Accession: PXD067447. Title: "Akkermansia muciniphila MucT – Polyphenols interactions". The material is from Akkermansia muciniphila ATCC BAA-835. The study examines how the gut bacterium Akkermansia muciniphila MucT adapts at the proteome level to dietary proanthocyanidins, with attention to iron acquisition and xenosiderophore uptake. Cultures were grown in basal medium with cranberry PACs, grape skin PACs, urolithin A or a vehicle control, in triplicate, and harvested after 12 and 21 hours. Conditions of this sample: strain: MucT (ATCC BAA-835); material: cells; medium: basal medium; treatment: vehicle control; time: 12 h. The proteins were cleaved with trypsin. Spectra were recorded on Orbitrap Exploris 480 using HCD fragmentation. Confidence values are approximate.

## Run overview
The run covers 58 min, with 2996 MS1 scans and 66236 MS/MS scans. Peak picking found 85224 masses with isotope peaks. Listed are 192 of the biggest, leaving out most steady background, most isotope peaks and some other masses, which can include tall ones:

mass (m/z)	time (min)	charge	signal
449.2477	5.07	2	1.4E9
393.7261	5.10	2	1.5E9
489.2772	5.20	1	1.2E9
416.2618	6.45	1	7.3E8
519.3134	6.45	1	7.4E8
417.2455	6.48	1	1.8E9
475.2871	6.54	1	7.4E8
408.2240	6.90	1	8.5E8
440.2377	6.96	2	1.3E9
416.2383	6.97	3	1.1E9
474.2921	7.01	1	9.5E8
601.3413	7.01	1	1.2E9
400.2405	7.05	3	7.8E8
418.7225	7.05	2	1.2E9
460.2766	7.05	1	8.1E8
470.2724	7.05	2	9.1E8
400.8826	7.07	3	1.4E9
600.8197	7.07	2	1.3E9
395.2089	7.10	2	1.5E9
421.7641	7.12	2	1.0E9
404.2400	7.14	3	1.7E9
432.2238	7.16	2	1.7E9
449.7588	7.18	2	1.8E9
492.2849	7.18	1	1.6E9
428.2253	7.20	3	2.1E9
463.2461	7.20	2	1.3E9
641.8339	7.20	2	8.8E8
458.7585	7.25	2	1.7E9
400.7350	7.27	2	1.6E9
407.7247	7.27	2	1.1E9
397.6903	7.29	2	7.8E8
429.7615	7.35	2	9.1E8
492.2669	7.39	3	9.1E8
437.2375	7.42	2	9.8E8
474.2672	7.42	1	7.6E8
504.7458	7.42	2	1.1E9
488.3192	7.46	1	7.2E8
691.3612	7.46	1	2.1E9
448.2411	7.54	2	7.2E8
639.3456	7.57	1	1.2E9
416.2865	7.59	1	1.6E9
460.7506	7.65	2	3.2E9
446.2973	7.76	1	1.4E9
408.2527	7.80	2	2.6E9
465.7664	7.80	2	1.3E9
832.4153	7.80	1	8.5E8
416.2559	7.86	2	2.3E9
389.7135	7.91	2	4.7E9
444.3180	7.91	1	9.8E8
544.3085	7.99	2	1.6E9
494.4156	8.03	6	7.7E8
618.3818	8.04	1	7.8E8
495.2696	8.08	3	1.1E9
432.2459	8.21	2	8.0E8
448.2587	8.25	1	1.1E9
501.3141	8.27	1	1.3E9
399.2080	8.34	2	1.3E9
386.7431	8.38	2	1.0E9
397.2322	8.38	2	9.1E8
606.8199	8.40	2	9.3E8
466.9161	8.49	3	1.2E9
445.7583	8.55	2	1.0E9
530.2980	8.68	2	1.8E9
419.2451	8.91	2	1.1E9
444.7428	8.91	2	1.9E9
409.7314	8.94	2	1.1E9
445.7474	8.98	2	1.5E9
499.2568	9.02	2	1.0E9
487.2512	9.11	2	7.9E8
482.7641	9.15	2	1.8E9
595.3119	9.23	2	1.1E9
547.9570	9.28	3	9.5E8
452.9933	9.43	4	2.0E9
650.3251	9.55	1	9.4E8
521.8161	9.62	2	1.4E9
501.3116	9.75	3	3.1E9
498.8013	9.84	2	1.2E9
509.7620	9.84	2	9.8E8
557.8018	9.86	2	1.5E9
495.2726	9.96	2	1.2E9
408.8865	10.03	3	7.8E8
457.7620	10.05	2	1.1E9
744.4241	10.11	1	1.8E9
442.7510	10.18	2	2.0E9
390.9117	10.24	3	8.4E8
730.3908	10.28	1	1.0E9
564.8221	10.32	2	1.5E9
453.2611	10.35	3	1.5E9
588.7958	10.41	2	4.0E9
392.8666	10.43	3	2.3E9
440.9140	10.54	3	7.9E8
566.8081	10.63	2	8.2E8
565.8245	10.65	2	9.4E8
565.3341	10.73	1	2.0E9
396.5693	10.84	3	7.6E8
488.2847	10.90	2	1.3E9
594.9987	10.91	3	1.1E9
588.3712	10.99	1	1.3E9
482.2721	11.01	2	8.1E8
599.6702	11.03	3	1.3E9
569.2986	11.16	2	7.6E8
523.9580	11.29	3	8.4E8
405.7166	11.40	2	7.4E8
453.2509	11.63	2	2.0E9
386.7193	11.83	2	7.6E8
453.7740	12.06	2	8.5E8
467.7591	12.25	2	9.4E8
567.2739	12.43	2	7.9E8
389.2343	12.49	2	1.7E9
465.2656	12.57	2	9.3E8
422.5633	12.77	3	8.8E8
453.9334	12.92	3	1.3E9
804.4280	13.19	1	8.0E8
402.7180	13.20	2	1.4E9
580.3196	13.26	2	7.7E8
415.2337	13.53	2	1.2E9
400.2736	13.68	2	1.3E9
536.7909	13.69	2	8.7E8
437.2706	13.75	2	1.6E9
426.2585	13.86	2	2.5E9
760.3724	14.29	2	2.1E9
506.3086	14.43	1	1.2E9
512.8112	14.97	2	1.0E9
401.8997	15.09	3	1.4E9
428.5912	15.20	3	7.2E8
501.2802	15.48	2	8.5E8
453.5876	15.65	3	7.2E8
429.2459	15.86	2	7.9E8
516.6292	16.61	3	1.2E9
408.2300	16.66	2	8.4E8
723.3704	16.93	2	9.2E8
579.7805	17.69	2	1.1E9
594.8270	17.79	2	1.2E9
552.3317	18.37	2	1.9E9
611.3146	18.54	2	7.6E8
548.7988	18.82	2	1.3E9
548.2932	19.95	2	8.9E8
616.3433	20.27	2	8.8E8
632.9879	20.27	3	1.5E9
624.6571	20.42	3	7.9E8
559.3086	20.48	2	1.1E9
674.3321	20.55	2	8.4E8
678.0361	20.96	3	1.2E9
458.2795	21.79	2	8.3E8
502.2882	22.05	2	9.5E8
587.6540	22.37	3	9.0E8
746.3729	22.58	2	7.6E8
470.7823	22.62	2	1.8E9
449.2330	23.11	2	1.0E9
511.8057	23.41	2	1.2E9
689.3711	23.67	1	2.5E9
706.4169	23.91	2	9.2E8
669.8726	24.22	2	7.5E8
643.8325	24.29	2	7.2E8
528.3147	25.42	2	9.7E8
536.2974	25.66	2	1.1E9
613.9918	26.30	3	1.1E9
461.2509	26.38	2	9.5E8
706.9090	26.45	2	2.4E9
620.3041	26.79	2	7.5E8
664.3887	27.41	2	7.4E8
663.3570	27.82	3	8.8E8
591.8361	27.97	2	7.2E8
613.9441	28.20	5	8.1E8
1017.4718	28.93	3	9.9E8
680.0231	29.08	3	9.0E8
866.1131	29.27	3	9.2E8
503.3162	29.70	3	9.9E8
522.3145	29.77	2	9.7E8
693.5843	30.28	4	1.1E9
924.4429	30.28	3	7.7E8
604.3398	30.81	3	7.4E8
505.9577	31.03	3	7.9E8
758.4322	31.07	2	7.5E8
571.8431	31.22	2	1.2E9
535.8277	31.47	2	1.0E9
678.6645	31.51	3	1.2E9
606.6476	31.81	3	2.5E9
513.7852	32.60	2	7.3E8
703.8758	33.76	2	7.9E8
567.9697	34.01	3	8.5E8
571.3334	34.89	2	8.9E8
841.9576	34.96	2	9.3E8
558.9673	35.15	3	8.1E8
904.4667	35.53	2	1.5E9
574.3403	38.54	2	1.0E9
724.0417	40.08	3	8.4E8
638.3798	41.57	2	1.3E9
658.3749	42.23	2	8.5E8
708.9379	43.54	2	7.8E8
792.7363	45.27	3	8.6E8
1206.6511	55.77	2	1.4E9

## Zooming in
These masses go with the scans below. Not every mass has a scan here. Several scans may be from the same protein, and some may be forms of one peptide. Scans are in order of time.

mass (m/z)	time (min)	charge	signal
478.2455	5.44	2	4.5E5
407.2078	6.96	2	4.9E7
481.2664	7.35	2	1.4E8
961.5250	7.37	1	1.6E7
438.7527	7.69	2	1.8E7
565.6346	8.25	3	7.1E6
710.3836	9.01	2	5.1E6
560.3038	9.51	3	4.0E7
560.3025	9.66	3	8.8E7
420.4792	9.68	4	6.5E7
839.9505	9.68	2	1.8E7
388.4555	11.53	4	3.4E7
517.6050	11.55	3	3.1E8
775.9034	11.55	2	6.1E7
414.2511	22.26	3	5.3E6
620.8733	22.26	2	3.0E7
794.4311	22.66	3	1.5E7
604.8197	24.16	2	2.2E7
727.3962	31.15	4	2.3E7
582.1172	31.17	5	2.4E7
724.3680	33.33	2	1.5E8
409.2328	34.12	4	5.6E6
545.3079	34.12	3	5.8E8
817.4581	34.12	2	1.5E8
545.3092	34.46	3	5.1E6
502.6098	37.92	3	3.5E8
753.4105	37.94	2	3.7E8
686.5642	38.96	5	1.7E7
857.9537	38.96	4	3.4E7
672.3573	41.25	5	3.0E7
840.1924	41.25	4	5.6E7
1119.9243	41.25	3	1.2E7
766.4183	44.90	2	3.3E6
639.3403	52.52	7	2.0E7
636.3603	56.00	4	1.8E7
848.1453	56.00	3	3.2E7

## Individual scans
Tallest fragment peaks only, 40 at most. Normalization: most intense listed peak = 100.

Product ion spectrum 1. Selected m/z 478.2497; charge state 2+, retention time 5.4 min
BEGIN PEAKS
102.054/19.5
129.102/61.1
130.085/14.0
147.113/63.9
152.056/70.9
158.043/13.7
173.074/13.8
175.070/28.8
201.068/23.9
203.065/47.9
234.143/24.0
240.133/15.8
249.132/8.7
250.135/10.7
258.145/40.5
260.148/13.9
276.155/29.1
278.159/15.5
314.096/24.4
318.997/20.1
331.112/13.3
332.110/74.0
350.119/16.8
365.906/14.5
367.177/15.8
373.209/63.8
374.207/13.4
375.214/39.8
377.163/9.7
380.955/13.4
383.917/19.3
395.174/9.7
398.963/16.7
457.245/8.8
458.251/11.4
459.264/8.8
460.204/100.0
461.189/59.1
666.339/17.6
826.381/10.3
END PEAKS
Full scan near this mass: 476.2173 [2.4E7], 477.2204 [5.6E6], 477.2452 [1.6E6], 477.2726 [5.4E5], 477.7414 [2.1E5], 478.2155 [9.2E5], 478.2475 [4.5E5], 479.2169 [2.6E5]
Ranked matches: no reliable match

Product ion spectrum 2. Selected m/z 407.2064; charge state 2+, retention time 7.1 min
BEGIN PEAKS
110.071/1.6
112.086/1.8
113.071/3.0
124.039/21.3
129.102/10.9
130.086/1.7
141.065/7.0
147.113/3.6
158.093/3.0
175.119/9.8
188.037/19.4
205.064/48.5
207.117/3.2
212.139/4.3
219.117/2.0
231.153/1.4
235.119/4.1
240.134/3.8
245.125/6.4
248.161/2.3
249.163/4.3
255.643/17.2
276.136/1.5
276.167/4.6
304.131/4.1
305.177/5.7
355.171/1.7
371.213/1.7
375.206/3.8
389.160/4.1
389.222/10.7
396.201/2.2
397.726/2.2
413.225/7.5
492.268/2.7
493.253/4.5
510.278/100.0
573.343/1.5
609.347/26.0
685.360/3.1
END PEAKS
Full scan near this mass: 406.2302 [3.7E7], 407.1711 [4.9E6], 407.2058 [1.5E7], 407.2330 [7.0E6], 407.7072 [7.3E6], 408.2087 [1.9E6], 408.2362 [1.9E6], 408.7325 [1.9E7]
Ranked matches:
1. GM(ox)VPHTR (0.99)
Fragment ions: y4 (510.278), b2 (205.064), y5 (609.347), y4++ (255.643), y1 (175.119), y3 (413.225), b2-CH4SO (141.065), y5++ (305.177), y2 (276.167), y4-NH3 (493.253), int. PH (235.119), b3 (304.131), b3-CH4SO (240.134), prec-CH4SO++ (375.206), y1-NH3 (158.093), y4-H2O (492.268), y3-NH3 (396.201), imm(R-NH3) (112.086), imm(H) (110.071), a3 (276.136)

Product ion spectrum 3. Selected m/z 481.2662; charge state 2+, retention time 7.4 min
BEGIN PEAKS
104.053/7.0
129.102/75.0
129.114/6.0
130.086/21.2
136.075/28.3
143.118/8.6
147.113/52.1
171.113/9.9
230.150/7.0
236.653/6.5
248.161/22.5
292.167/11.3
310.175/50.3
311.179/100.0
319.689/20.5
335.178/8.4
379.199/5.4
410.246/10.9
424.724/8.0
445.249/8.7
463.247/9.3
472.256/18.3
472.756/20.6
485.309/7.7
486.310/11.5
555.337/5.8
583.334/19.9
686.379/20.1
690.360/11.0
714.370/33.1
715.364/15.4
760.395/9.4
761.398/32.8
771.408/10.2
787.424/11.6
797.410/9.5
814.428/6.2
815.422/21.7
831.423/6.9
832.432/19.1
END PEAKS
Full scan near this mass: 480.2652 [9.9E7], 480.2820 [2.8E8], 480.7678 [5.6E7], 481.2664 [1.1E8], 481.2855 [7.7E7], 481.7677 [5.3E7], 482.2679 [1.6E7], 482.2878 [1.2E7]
Ranked matches:
1. LGRQQMTK (0.99)
Fragment ions: y1-H2O (129.102), y1 (147.113), b6 (714.370), y2 (248.161), b7 (815.422), y1-NH3 (130.086), prec-NH3++ (472.756), a6 (686.379), b5 (583.334), prec-H2O++ (472.256), a7 (787.424), b5++ (292.167), b2 (171.113), b7-H2O (797.410), a2 (143.118), y7++ (424.724), imm(M) (104.053), y2-H2O (230.150), y7-NH3 (831.423), imm(R) (129.114), a5 (555.337), y3 (379.199)

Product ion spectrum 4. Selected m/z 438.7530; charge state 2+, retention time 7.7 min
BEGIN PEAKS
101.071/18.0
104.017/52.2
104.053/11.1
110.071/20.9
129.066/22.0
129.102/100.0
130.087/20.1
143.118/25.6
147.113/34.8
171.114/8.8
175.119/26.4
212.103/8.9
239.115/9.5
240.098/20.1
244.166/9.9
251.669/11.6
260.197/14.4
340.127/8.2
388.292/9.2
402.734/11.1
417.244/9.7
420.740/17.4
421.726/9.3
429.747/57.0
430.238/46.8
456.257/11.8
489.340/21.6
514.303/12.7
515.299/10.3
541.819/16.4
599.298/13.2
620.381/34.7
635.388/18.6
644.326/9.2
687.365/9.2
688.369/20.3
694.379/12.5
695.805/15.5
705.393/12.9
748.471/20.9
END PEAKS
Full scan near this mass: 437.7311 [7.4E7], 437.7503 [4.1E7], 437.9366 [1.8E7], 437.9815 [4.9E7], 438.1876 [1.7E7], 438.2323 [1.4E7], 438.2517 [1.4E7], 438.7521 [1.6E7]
Ranked matches:
1. QQMTKLK (0.99)
Fragment ions: y1-H2O (129.102), prec-H2O++ (429.747), prec-NH3++ (430.238), y1 (147.113), y5 (620.381), y4 (489.340), b2-NH3 (240.098), y1-NH3 (130.087), a1 (101.071), y2 (260.197), b5-H2O (599.298), imm(M) (104.053), b2-H2O (239.115), y3 (388.292)

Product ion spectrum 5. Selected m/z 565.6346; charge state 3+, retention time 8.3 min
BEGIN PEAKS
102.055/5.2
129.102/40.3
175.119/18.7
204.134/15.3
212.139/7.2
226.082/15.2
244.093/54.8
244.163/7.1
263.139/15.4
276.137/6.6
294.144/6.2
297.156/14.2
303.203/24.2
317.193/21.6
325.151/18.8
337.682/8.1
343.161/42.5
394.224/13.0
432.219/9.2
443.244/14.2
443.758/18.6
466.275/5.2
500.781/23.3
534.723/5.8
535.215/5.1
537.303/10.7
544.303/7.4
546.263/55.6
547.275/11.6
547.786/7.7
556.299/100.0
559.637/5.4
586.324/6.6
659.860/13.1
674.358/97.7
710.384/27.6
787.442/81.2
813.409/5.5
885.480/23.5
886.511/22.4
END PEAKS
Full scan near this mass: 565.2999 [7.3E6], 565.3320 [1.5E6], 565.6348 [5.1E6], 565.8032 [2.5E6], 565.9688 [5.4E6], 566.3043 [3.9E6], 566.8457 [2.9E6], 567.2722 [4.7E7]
Ranked matches:
1. M(ox)KTFSAKPQEVERK (0.90)
Fragment ions: y1-H2O (129.102), y12++ (710.384), y7 (885.480), y7++ (443.244), y11++ (659.860), prec-CH4SO+++ (544.303), b2-CH4SO (212.139), b2 (276.137), y10++ (586.324), prec-H2O+++ (559.637), imm(E) (102.055)

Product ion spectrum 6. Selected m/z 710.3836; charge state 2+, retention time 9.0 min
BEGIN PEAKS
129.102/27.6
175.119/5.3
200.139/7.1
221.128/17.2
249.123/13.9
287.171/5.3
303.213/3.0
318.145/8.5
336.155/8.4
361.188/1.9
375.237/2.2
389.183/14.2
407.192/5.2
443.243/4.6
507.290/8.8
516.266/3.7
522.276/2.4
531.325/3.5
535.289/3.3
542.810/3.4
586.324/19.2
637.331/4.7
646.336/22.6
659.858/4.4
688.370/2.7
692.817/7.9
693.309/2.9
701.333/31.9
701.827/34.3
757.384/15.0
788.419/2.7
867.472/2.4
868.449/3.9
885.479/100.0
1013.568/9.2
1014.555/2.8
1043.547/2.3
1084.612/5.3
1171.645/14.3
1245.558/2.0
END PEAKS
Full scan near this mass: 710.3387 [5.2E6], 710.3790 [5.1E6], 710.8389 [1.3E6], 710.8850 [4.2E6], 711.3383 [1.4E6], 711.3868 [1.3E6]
Relative to scan 5, this peptide measures about 275.13 Da lighter. The peaks in common include scan 5's y7, y7++, y10++ and y11++.
Ranked matches:
1. TFSAKPQEVERK (0.99)
Fragment ions: y7 (885.479), y1-H2O (129.102), y10++ (586.324), a2 (221.128), y10 (1171.645), b4-H2O (389.183), b2 (249.123), y8 (1013.568), y8++ (507.290), b3-H2O (318.145), b3 (336.155), int. AK (200.139), y9 (1084.612), int. SAK (287.171), b4 (407.192), b11++ (637.331), y7++ (443.243), y11++ (659.858), y7-NH3 (868.449), y4 (531.325), y9++ (542.810), b5 (535.289), y2 (303.213), y6 (788.419), y7-H2O (867.472)

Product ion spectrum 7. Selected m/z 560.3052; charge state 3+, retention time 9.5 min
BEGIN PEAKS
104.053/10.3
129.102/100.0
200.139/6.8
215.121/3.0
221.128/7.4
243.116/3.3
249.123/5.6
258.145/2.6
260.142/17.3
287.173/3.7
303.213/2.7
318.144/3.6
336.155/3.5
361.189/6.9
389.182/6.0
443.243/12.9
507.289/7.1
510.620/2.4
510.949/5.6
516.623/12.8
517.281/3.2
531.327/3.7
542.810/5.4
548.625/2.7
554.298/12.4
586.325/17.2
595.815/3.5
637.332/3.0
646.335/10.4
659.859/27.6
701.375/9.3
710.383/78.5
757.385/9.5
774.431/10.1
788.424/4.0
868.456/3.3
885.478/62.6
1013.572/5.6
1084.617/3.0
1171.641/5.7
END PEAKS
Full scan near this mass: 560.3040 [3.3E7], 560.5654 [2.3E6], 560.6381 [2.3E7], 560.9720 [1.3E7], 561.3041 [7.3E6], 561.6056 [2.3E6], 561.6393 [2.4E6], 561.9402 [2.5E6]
Relative to scan 5, the neutral mass is about 15.99 Da lighter. The peaks in common include scan 5's y7, y7++, y10++, y11++ and y12++. Moved by the same mass: that scan's b2 to 260.142.
Ranked matches:
1. MKTFSAKPQEVERK (0.99)
Fragment ions: y1-H2O (129.102), y12++ (710.383), y7 (885.478), y11++ (659.859), b2 (260.142), y10++ (586.325), y7++ (443.243), y13+++ (516.623), prec-H2O+++ (554.298), imm(M) (104.053), y13++ (774.431), y12-H2O++ (701.375), int. TF-CO (221.128), y8++ (507.289), b3 (361.189), int. AK (200.139), y10 (1171.641), y8 (1013.572), int. TF (249.123), y9++ (542.810), y6 (788.424), y4 (531.327), int. SAK (287.173), int. TFS-H2O (318.144), int. TFS (336.155), b2-NH3 (243.116), y7-NH3 (868.456), y9 (1084.617), y2 (303.213)

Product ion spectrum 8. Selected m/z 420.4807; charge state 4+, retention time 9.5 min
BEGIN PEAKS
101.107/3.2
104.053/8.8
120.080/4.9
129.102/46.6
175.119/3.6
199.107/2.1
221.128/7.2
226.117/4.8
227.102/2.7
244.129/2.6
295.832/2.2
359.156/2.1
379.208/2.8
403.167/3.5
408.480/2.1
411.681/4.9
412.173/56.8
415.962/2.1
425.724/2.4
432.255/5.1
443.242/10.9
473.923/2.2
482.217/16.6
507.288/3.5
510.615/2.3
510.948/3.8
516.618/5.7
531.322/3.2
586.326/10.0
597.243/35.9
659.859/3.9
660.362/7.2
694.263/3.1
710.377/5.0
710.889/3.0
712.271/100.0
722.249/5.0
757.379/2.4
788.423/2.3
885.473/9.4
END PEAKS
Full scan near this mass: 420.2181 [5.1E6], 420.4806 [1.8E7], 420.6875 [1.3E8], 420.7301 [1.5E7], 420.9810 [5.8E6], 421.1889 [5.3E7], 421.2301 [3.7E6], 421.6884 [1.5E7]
Same neutral mass as scan 7, in a different charge state and at about the same time. Recurring here: that scan's y6, y7, y7++, y8++, y10++, y11++, y12++ and y13+++.
Ranked matches:
1. MKTFSAKPQEVERK (0.99)
Fragment ions: y1-H2O (129.102), y7++ (443.242), y10++ (586.326), y7 (885.473), imm(M) (104.053), y5 (660.362), y13+++ (516.618), y3 (432.255), y12++ (710.377), imm(F) (120.080), y11++ (659.859), y8++ (507.288), y4 (531.322), imm(K) (101.107), y6 (788.423), y7+++ (295.832), y12+++ (473.923)
Likely interfering peptide: KDDCFGR/2 at m/z 420.69, with y1 (175.119), b2 (244.129), b3 (359.156), y3 (379.208), y4 (482.217), y5 (597.243), y6 (712.271)

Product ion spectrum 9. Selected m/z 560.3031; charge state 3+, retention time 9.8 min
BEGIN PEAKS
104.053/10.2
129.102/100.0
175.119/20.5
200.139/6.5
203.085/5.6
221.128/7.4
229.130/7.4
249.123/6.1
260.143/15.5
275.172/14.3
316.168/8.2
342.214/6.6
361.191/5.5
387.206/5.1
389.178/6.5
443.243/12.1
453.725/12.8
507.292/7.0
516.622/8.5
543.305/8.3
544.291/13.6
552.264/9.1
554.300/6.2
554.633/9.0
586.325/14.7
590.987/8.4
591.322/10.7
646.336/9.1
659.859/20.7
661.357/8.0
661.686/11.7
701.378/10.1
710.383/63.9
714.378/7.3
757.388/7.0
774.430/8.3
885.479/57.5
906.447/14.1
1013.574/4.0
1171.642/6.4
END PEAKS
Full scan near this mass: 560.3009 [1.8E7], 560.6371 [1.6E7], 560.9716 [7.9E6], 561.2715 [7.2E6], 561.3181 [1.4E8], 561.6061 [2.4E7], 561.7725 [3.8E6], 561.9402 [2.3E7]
Same neutral mass as scan 8, in a different charge state and at about the same time. Recurring here: scan 8's y7, y7++, y8++, y10++, y11++, y12++ and y13+++.
Ranked matches:
1. MKTFSAKPQEVERK (0.90)
Fragment ions: y1-H2O (129.102), y12++ (710.383), y7 (885.479), y11++ (659.859), b2 (260.143), y10++ (586.325), y7++ (443.243), imm(M) (104.053), y12-H2O++ (701.378), prec-NH3+++ (554.633), y13+++ (516.622), y13++ (774.430), int. TF-CO (221.128), y8++ (507.292), int. AK (200.139), y10 (1171.642), prec-H2O+++ (554.300), int. TF (249.123), b3 (361.191), y8 (1013.574)

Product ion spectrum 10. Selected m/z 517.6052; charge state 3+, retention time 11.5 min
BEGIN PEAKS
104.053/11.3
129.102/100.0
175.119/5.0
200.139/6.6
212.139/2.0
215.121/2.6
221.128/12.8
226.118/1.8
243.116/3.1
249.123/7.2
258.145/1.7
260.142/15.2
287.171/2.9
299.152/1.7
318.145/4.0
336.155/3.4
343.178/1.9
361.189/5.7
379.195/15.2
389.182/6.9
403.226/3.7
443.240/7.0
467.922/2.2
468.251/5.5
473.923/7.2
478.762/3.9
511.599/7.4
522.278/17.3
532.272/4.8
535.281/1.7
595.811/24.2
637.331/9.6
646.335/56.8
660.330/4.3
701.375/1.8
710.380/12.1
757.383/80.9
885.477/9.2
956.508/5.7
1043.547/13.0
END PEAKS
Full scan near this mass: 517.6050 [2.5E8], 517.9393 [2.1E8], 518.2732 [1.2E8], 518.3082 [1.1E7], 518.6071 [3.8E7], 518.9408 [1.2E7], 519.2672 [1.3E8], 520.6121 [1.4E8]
Compared with scan 9, this peptide measures about 128.09 Da lighter. The peaks in common include scan 9's b2 and b3. Shifted by that mass, divided by the ion's charge: that scan's y7 to 757.383 (y6 here), y7++ to 379.195 (y6++ here), y8 to 885.477 (y7 here), y8++ to 443.240 (y7++ here), y10 to 1043.547 (y9 here).
Ranked matches:
1. MKTFSAKPQEVER (0.99)
Fragment ions: y6 (757.383), y11++ (646.335), y10++ (595.811), y9++ (522.278), b2 (260.142), y6++ (379.195), y9 (1043.547), int. TF-CO (221.128), y12++ (710.380), imm(M) (104.053), y11-H2O++ (637.331), y7 (885.477), prec-H2O+++ (511.599), int. TF (249.123), y12+++ (473.923), y7++ (443.240), int. AK (200.139), y8 (956.508), b3 (361.189), y1 (175.119), y4 (532.272), y5 (660.330), int. TFS-H2O (318.145), y8++ (478.762), y3 (403.226), int. TFS (336.155), b2-NH3 (243.116), int. SAK (287.171), b3-H2O (343.178), int. PQ (226.118), y12-H2O++ (701.375)

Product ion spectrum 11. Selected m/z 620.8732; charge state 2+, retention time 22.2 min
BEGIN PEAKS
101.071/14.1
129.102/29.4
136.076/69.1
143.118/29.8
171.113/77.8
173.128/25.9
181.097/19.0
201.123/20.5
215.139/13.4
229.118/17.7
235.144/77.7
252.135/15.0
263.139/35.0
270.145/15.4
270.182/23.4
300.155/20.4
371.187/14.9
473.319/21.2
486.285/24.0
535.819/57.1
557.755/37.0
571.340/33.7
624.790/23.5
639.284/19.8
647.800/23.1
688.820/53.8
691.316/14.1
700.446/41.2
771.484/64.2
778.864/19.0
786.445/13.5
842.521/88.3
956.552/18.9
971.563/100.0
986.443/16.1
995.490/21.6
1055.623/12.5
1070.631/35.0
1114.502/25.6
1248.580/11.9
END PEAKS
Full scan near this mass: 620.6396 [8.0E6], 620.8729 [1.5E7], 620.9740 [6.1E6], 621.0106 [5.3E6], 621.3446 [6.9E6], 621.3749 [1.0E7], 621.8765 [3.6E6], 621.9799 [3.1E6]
Ranked matches:
1. VAVEAANILRGK (0.99)
Fragment ions: y9 (971.563), y8 (842.521), b2 (171.113), y7 (771.484), y10++ (535.819), y6 (700.446), y10 (1070.631), y11++ (571.340), a2 (143.118), y1-H2O (129.102), y9++ (486.285), b3 (270.182), y4 (473.319), int. VE-CO (201.123), int. AVE (300.155), int. VE (229.118)

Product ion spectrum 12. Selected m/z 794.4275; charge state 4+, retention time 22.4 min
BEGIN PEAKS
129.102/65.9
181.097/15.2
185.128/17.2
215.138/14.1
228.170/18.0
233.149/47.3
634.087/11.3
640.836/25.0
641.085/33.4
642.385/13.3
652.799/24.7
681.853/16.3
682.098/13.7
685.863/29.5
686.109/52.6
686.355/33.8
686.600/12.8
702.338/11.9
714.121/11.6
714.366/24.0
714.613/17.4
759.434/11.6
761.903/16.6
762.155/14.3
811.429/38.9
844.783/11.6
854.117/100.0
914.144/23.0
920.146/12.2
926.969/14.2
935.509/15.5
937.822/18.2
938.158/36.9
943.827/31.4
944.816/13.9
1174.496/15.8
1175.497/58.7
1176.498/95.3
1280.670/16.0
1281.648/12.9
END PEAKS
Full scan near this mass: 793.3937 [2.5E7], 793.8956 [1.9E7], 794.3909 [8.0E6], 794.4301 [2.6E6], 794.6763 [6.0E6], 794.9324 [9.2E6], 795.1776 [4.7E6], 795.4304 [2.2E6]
Ranked matches:
1. LGRQQMTKLKVYAGASHPHEAQQPTAITL (0.90)
Fragment ions: b23+++ (854.117), y2 (233.149), b22+++ (811.429), b26+++ (943.827), b6 (714.366), b23++ (1280.670), b17++ (935.509), y2-H2O (215.138), b11++ (642.385), b25+++ (920.146), b13++ (759.434)

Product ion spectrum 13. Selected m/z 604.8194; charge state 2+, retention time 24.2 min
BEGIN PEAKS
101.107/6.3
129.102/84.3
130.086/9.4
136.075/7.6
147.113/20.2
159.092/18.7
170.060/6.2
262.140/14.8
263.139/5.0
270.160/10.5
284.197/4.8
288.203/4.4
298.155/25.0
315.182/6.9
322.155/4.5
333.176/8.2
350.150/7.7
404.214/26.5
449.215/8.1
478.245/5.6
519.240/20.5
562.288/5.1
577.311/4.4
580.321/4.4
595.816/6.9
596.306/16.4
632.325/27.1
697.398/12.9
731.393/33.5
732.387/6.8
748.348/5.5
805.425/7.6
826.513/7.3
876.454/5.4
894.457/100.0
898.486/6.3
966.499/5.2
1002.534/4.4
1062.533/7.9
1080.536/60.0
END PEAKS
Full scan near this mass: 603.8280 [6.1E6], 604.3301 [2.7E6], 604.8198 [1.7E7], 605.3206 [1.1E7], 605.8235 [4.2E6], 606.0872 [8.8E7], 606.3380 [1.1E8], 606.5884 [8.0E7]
Ranked matches:
1. KWYVIDAADK (0.99)
Fragment ions: y8 (894.457), y1-H2O (129.102), y9 (1080.536), y7 (731.393), y6 (632.325), y4 (404.214), b2-NH3 (298.155), y5 (519.240), y1 (147.113), imm(W) (159.092), prec-NH3++ (596.306), y2 (262.140), y1-NH3 (130.086), y3 (333.176), int. WYV (449.215), b9 (1062.533), int. WY (350.150), b6 (805.425), imm(Y) (136.075), b2 (315.182), prec-H2O++ (595.816), a1 (101.107), b3 (478.245), b7 (876.454), int. YV (263.139), int. WY-CO (322.155), b4 (577.311)

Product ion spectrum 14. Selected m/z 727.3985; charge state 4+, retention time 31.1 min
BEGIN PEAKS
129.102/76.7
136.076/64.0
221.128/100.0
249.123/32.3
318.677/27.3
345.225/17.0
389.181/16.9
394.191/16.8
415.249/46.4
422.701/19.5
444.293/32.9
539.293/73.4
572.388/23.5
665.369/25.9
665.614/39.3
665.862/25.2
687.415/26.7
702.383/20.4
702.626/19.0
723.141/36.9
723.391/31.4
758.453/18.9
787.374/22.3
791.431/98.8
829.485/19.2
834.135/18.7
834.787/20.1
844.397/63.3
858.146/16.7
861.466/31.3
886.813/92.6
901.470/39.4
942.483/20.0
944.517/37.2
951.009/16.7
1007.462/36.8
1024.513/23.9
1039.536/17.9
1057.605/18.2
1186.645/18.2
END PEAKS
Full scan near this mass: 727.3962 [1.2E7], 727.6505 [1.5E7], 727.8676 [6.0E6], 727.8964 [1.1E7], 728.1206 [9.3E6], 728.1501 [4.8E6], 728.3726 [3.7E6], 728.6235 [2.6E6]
Ranked matches:
1. TFSAKPQEVERKWYVIDAADKVLGR (0.90)
Fragment ions: a2 (221.128), y20+++ (791.431), y23+++ (886.813), imm(Y) (136.076), y8++ (415.249), y23++++ isotope (665.614), y9 (944.517), prec-NH3++++ (723.141), y4 (444.293), b2 (249.123), prec-NH3++++ isotope (723.391), y6 (687.415), y23++++ (665.369), y23++++ 2nd isotope (665.862), y5 (572.388), y8 (829.485), y7 (758.453), y21+++ (834.135), y10 (1057.605), y20++ (1186.645), b17++ (1039.536), y3 (345.225), b4-H2O (389.181)
Likely interfering peptide: EGRPVPPQYAGLKFFNVYGPNEYHK/4 at m/z 727.62, with b5 (539.293), y6 (787.374), y7 (844.397), y8 (1007.462)

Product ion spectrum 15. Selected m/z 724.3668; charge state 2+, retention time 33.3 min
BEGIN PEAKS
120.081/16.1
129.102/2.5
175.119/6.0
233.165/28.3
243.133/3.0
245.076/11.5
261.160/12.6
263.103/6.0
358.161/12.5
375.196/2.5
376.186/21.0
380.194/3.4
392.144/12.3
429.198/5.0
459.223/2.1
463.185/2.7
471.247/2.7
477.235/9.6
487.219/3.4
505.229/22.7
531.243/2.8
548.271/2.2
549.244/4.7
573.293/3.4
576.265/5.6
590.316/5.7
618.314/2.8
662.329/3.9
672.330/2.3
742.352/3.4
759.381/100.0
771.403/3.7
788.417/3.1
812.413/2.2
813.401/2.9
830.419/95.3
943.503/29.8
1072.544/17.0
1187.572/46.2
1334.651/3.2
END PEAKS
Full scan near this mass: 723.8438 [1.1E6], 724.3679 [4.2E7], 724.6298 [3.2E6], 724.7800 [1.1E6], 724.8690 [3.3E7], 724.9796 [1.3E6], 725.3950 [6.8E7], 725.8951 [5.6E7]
Ranked matches:
1. EIGWGTVSLTGDGR (0.70)
Fragment ions: b8 (830.419), y12-H2O (1187.572), b9 (943.503), y5 (505.229), y1 (175.119), y5-H2O (487.219), b2 (243.133), y6 (618.314)

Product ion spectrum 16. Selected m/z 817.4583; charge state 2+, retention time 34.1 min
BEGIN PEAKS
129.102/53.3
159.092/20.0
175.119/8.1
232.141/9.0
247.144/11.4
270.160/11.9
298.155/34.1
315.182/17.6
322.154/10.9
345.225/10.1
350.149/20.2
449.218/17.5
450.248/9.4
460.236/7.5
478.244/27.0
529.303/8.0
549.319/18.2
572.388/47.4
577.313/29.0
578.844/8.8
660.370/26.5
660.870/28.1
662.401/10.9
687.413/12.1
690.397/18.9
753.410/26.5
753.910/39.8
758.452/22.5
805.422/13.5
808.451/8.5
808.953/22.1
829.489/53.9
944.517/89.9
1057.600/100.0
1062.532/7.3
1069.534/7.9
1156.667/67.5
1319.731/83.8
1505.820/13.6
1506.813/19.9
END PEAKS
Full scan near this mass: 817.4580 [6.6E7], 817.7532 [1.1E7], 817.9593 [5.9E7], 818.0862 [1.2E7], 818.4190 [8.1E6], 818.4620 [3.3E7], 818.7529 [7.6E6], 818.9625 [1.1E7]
Relative to scan 13, the neutral mass is about 425.28 Da heavier. The peaks in common include that scan's b2, b3, b4, b6 and b9. Shifted by that mass: that scan's y1 to 572.388 (y5 here), y2 to 687.413 (y6 here), y3 to 758.452 (y7 here), y4 to 829.489 (y8 here), y5 to 944.517 (y9 here).
Ranked matches:
1. KWYVIDAADKVLGR (0.99)
Fragment ions: y10 (1057.600), y9 (944.517), y12 (1319.731), y11 (1156.667), y8 (829.489), y5 (572.388), y13++ isotope (753.910), b2-NH3 (298.155), b4 (577.313), y12++ isotope (660.870), b3 (478.244), y12++ (660.370), y13++ (753.410), y7 (758.452), int. WY (350.149), imm(W) (159.092), y13 isotope (1506.813), b5 (690.397), a4 (549.319), b2 (315.182), int. WYV (449.218), y13 (1505.820), b6 (805.422), y6 (687.413), int. WY-CO (322.154), a5 (662.401), y3 (345.225), a3 (450.248), y2 (232.141), prec-H2O++ (808.451), y1 (175.119), y10++ (529.303), b3-H2O (460.236), b9 (1062.532)

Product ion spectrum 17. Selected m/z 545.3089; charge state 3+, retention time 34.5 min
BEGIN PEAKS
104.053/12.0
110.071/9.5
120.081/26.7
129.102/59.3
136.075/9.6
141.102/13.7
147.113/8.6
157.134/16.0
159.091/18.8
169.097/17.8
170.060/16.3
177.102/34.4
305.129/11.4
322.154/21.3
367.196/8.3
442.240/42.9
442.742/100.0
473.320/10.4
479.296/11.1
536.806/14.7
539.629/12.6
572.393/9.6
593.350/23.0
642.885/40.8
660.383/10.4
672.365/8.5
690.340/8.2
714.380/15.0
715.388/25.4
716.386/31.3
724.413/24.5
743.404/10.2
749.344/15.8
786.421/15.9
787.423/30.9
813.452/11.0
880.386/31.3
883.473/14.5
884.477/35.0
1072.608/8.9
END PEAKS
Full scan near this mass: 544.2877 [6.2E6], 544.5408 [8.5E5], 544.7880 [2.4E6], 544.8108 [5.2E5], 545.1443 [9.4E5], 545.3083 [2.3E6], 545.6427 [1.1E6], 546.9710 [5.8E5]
Ranked matches: not identified

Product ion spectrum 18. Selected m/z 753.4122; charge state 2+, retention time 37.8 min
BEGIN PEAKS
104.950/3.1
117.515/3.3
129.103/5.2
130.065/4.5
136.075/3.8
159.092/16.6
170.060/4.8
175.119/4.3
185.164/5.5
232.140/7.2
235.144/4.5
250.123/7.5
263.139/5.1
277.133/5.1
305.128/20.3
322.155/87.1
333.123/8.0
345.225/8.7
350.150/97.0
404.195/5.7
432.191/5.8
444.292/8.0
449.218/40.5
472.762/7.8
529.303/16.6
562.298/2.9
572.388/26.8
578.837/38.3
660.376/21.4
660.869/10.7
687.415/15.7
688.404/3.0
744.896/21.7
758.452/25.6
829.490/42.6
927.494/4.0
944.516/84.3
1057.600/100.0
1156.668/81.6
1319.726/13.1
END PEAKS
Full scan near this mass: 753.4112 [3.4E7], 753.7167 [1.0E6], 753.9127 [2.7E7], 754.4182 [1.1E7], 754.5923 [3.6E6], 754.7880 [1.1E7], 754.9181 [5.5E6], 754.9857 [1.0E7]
Relative to scan 16, the neutral mass is about 128.09 Da lighter. The peaks in common include scan 16's y6, y7, y8, y9, y10, y10++, y11 and y12. Moved by the same mass: that scan's b3 to 350.150 (b2 here), b4 to 449.218 (b3 here), b5 to 562.298 (b4 here).
Ranked matches:
1. WYVIDAADKVLGR (0.99)
Fragment ions: y10 (1057.600), b2 (350.150), a2 (322.155), y9 (944.516), y11 (1156.668), y8 (829.490), b3 (449.218), y11++ (578.837), y5 (572.388), y7 (758.452), prec-NH3++ (744.896), imm(W) (159.092), y10++ (529.303), y6 (687.415), y12 (1319.726), y3 (345.225), y4 (444.292), y9++ (472.762), y2 (232.140), int. YV (263.139), int. YV-CO (235.144), y1 (175.119), y9-NH3 (927.494), imm(Y) (136.075), b4 (562.298)

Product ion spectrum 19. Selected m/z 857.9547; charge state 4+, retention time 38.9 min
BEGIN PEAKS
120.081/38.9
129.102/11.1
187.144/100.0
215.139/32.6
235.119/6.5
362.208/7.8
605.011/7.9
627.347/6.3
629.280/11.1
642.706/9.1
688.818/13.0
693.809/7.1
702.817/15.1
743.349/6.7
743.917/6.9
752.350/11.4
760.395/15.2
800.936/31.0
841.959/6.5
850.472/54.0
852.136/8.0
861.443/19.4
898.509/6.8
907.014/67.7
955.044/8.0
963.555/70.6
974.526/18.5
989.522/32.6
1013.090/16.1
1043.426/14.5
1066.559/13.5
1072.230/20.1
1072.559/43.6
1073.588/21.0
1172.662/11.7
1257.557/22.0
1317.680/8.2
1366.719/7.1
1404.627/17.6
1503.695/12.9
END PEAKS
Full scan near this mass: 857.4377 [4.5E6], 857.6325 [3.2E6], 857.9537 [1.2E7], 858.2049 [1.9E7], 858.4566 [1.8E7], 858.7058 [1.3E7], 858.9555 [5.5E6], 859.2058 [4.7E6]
Ranked matches:
1. TIFTPHVDC(pam)GDFVIIVNADKVVLTGNKENAK (0.65)
Fragment ions: a2 (187.144), y18++ (963.555), y17++ (907.014), y16++ (850.472), y29+++ isotope (1072.559), imm(F) (120.081), b2 (215.139), y27+++ (989.522), y15++ (800.936), b11 (1257.557), y10 (1073.588), y29+++ (1072.230), y8 (861.443), y9 (974.526), b12 (1404.627), y19++ (1013.090), y7 (760.395), b12++ (702.817), b13 (1503.695), y11 (1172.662), b13++ (752.350), y1-H2O (129.102), b11++ (629.280), y18+++ (642.706), y18-NH3++ (955.044), y17+++ (605.011), b3 (362.208), y25++ (1366.719), b12-H2O++ (693.809), y14++ (743.917), y17-NH3++ (898.509), b13-H2O++ (743.349), int. PH (235.119), y16-NH3++ (841.959)

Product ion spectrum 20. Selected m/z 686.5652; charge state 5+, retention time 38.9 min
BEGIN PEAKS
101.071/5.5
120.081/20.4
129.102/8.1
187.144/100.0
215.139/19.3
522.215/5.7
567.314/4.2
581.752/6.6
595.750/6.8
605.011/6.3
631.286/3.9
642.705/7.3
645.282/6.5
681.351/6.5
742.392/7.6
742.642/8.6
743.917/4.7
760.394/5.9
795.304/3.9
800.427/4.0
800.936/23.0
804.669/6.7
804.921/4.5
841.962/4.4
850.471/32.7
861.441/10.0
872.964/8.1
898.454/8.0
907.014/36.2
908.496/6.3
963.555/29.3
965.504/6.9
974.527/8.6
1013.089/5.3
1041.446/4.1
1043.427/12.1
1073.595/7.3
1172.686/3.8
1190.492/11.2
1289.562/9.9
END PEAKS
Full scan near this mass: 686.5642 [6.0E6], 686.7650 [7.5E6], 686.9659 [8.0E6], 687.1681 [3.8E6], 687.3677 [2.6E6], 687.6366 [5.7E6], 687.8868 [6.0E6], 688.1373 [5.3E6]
Ranked matches:
1. TIFTPHVDC(pam)GDFVIIVNADKVVLTGNKENAK (0.35)
Fragment ions: a2 (187.144), y17++ (907.014), y16++ (850.471), y18++ (963.555), y15++ (800.936), imm(F) (120.081), b2 (215.139), y8 (861.441), y9 (974.527), y1-H2O (129.102), y18+++ (642.705), y10 (1073.595), y17+++ (605.011), y7 (760.394), y19++ (1013.089), y14++ (743.917), y16-NH3++ (841.962), y16+++ (567.314)

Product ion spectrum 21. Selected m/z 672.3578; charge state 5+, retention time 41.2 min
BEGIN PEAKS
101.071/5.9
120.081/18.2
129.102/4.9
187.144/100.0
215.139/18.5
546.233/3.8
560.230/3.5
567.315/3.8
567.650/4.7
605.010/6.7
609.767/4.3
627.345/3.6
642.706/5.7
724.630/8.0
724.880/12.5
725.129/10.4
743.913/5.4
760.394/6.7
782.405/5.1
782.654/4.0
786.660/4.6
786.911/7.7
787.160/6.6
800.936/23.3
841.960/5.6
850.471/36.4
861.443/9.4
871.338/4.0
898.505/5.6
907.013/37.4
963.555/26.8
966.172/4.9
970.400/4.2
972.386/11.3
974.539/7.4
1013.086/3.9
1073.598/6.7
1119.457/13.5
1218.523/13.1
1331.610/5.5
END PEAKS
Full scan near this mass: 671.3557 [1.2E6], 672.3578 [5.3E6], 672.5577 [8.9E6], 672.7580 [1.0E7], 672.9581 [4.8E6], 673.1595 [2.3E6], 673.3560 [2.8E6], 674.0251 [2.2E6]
Ranked matches:
1. TIFTPHVDCGDFVIIVNADKVVLTGNKENAK (0.90)
Fragment ions: a2 (187.144), y17++ (907.013), y16++ (850.471), y18++ (963.555), y15++ (800.936), b2 (215.139), imm(F) (120.081), y8 (861.443), y17+++ (605.010), y10 (1073.598), y7 (760.394), y18+++ (642.706), y17-NH3++ (898.505), y16-NH3++ (841.960), y14++ (743.913), y1-H2O (129.102), y16+++ isotope (567.650), y19++ (1013.086), y16+++ (567.315)

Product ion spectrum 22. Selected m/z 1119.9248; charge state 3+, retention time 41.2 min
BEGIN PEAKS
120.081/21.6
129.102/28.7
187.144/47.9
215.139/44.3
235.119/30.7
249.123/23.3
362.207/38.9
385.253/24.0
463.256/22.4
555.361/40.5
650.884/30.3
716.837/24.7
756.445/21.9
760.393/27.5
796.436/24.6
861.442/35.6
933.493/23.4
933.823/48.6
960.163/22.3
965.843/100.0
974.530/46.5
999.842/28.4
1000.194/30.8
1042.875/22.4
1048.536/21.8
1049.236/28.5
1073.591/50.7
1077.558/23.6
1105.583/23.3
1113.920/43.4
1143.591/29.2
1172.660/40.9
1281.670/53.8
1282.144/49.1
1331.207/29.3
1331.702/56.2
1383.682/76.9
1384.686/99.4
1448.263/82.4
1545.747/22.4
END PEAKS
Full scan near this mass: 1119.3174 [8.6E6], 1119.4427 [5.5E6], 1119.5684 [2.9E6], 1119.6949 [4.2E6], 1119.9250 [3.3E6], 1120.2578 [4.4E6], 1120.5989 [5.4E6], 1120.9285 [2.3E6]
Same neutral mass as scan 21, in a different charge state and at about the same time. The peaks in common include scan 21's b2, y7, y8 and y10.
Ranked matches:
1. TIFTPHVDCGDFVIIVNADKVVLTGNKENAK (0.90)
Fragment ions: y27++ (1448.263), y25++ isotope (1331.702), y24++ (1281.670), y10 (1073.591), a2 (187.144), y9 (974.530), b2 (215.139), prec-H2O+++ (1113.920), y11 (1172.660), b3 (362.207), y8 (861.442), int. PH (235.119), y12++ (650.884), y25++ (1331.207), y1-H2O (129.102), y7 (760.393), b13++ (716.837), b7 (796.436), int. FT (249.123), b14 (1545.747), b4 (463.256), imm(F) (120.081)

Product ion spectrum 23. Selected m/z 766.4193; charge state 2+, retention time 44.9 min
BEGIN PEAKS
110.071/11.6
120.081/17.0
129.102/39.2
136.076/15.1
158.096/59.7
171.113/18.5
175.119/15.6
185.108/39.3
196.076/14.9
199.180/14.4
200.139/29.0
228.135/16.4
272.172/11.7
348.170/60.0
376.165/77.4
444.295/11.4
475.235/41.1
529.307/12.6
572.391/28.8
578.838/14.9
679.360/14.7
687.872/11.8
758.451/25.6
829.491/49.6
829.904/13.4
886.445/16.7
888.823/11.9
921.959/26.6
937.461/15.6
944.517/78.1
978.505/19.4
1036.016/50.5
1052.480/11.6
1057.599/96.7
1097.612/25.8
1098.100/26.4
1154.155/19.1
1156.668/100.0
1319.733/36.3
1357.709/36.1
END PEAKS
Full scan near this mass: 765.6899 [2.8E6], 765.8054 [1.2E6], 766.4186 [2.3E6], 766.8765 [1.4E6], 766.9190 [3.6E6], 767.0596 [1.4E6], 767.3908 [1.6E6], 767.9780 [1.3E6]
Relative to scan 18, the neutral mass is about 26.01 Da heavier. Recurring here: scan 18's y7, y8, y9, y10, y10++, y11, y11++ and y12. Moved by the same mass: that scan's b2 to 376.165, b3 to 475.235.
Ranked matches:
1. (+26)-WYVIDAADKVLGR (0.70)
Fragment ions: y11 (1156.668), y10 (1057.599), y9 (944.517), b2 (376.165), a2 (348.170), y8 (829.491), b3 (475.235), a1 (185.108), y12 (1319.733), b12 (1357.709), y5 (572.391), y7 (758.451), int. LG (171.113), y1 (175.119), imm(Y) (136.076), y11++ (578.838), b12++ (679.360), y10++ (529.307), y4 (444.295)

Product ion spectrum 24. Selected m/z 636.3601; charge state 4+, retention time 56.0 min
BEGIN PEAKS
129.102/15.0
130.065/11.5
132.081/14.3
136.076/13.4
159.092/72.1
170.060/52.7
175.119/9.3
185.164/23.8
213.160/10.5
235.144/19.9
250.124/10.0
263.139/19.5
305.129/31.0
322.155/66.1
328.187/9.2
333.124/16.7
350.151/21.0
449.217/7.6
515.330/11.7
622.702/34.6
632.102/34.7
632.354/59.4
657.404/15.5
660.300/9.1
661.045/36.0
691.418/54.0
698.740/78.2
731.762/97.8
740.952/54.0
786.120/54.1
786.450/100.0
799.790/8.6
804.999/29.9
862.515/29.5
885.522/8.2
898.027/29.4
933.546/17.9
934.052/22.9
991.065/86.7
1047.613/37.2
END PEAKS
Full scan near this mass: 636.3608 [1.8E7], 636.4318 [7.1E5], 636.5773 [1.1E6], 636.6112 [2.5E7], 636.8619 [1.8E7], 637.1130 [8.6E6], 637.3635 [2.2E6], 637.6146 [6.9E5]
Relative to scan 18, this peptide measures about 1036.60 Da heavier. Recurring here: that scan's b2, b3 and y1. Shifted by that mass, divided by the ion's charge: scan 18's y9++ to 991.065 (y19++ here), y10++ to 1047.613 (y20++ here).
Ranked matches:
1. WYVIDAADKVLGRVAVEAANILR (0.99)
Fragment ions: y7 (786.450), y21+++ (731.762), y19++ (991.065), y20+++ (698.740), imm(W) (159.092), a2 (322.155), prec-NH3++++ isotope (632.354), y22+++ (786.120), y13++ (691.418), y14++ (740.952), y20++ (1047.613), y19+++ (661.045), prec-NH3++++ (632.102), y18+++ (622.702), y15++ (804.999), y16++ (862.515), y17++ (898.027), int. VI-CO (185.164), y18++ isotope (934.052), b2 (350.151), int. YV-CO (235.144), int. YV (263.139), y18++ (933.546), y6 (657.404), imm(Y) (136.076), y4 (515.330), int. VI (213.160), y1 (175.119), int. VID (328.187), y8 (885.522), b3 (449.217)

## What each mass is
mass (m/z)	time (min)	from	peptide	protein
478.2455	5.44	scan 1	no label	-
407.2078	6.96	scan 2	GM(ox)VPHTR	rplM
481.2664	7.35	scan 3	LGRQQMTK	rplM
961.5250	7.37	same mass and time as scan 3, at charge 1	LGRQQMTK	rplM
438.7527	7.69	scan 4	QQMTKLK	rplM
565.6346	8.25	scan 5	M(ox)KTFSAKPQEVERK	rplM
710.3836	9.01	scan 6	TFSAKPQEVERK	rplM
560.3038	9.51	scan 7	MKTFSAKPQEVERK	rplM
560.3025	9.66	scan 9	MKTFSAKPQEVERK	rplM
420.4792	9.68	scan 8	MKTFSAKPQEVERK	rplM
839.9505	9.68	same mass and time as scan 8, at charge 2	MKTFSAKPQEVERK	rplM
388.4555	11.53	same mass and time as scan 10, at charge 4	MKTFSAKPQEVER	rplM
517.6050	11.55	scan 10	MKTFSAKPQEVER	rplM
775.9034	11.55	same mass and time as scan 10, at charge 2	MKTFSAKPQEVER	rplM
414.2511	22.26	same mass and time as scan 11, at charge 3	VAVEAANILRGK	rplM
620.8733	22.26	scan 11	VAVEAANILRGK	rplM
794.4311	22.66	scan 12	LGRQQMTKLKVYAGASHPHEAQQPTAITL	rplM
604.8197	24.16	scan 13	KWYVIDAADK	rplM
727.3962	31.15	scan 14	TFSAKPQEVERKWYVIDAADKVLGR	rplM
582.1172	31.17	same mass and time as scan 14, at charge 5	TFSAKPQEVERKWYVIDAADKVLGR	rplM
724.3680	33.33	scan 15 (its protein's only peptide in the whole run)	EIGWGTVSLTGDGR (uncertain)	Glutamine amidotransferase class-I (B2UNQ1), if the peptide is right (rests on one peptide)
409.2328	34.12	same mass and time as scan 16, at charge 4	KWYVIDAADKVLGR	rplM
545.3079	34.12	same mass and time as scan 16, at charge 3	KWYVIDAADKVLGR	rplM
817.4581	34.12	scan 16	KWYVIDAADKVLGR	rplM
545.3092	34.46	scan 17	no label	-
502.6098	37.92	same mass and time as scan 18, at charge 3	WYVIDAADKVLGR	rplM
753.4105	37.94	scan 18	WYVIDAADKVLGR	rplM
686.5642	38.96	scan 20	TIFTPHVDC(pam)GDFVIIVNADKVVLTGNKENAK (only a guess)	rplM, if the peptide is right
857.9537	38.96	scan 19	TIFTPHVDC(pam)GDFVIIVNADKVVLTGNKENAK (uncertain)	rplM, if the peptide is right
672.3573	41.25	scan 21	TIFTPHVDCGDFVIIVNADKVVLTGNKENAK	rplM
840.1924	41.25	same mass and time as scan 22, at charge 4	TIFTPHVDCGDFVIIVNADKVVLTGNKENAK	rplM
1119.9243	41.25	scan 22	TIFTPHVDCGDFVIIVNADKVVLTGNKENAK	rplM
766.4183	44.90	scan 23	(+26)-WYVIDAADKVLGR (uncertain)	rplM, if the peptide is right
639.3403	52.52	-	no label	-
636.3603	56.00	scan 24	WYVIDAADKVLGRVAVEAANILR	rplM
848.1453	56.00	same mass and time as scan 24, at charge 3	WYVIDAADKVLGRVAVEAANILR	rplM

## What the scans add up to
- Scans 2, 3, 4, 5, 6, 7, 8, 9, 10, 11, 12, 13, 14, 16, 18, 21, 22 and 24: 14 peptides of Large ribosomal subunit protein uL13 (rplM, B2URH4). These scans cover residues 1-39, 42-72 and 107-142 of its 142 residues. Scans 19, 20 and 23 may belong here too.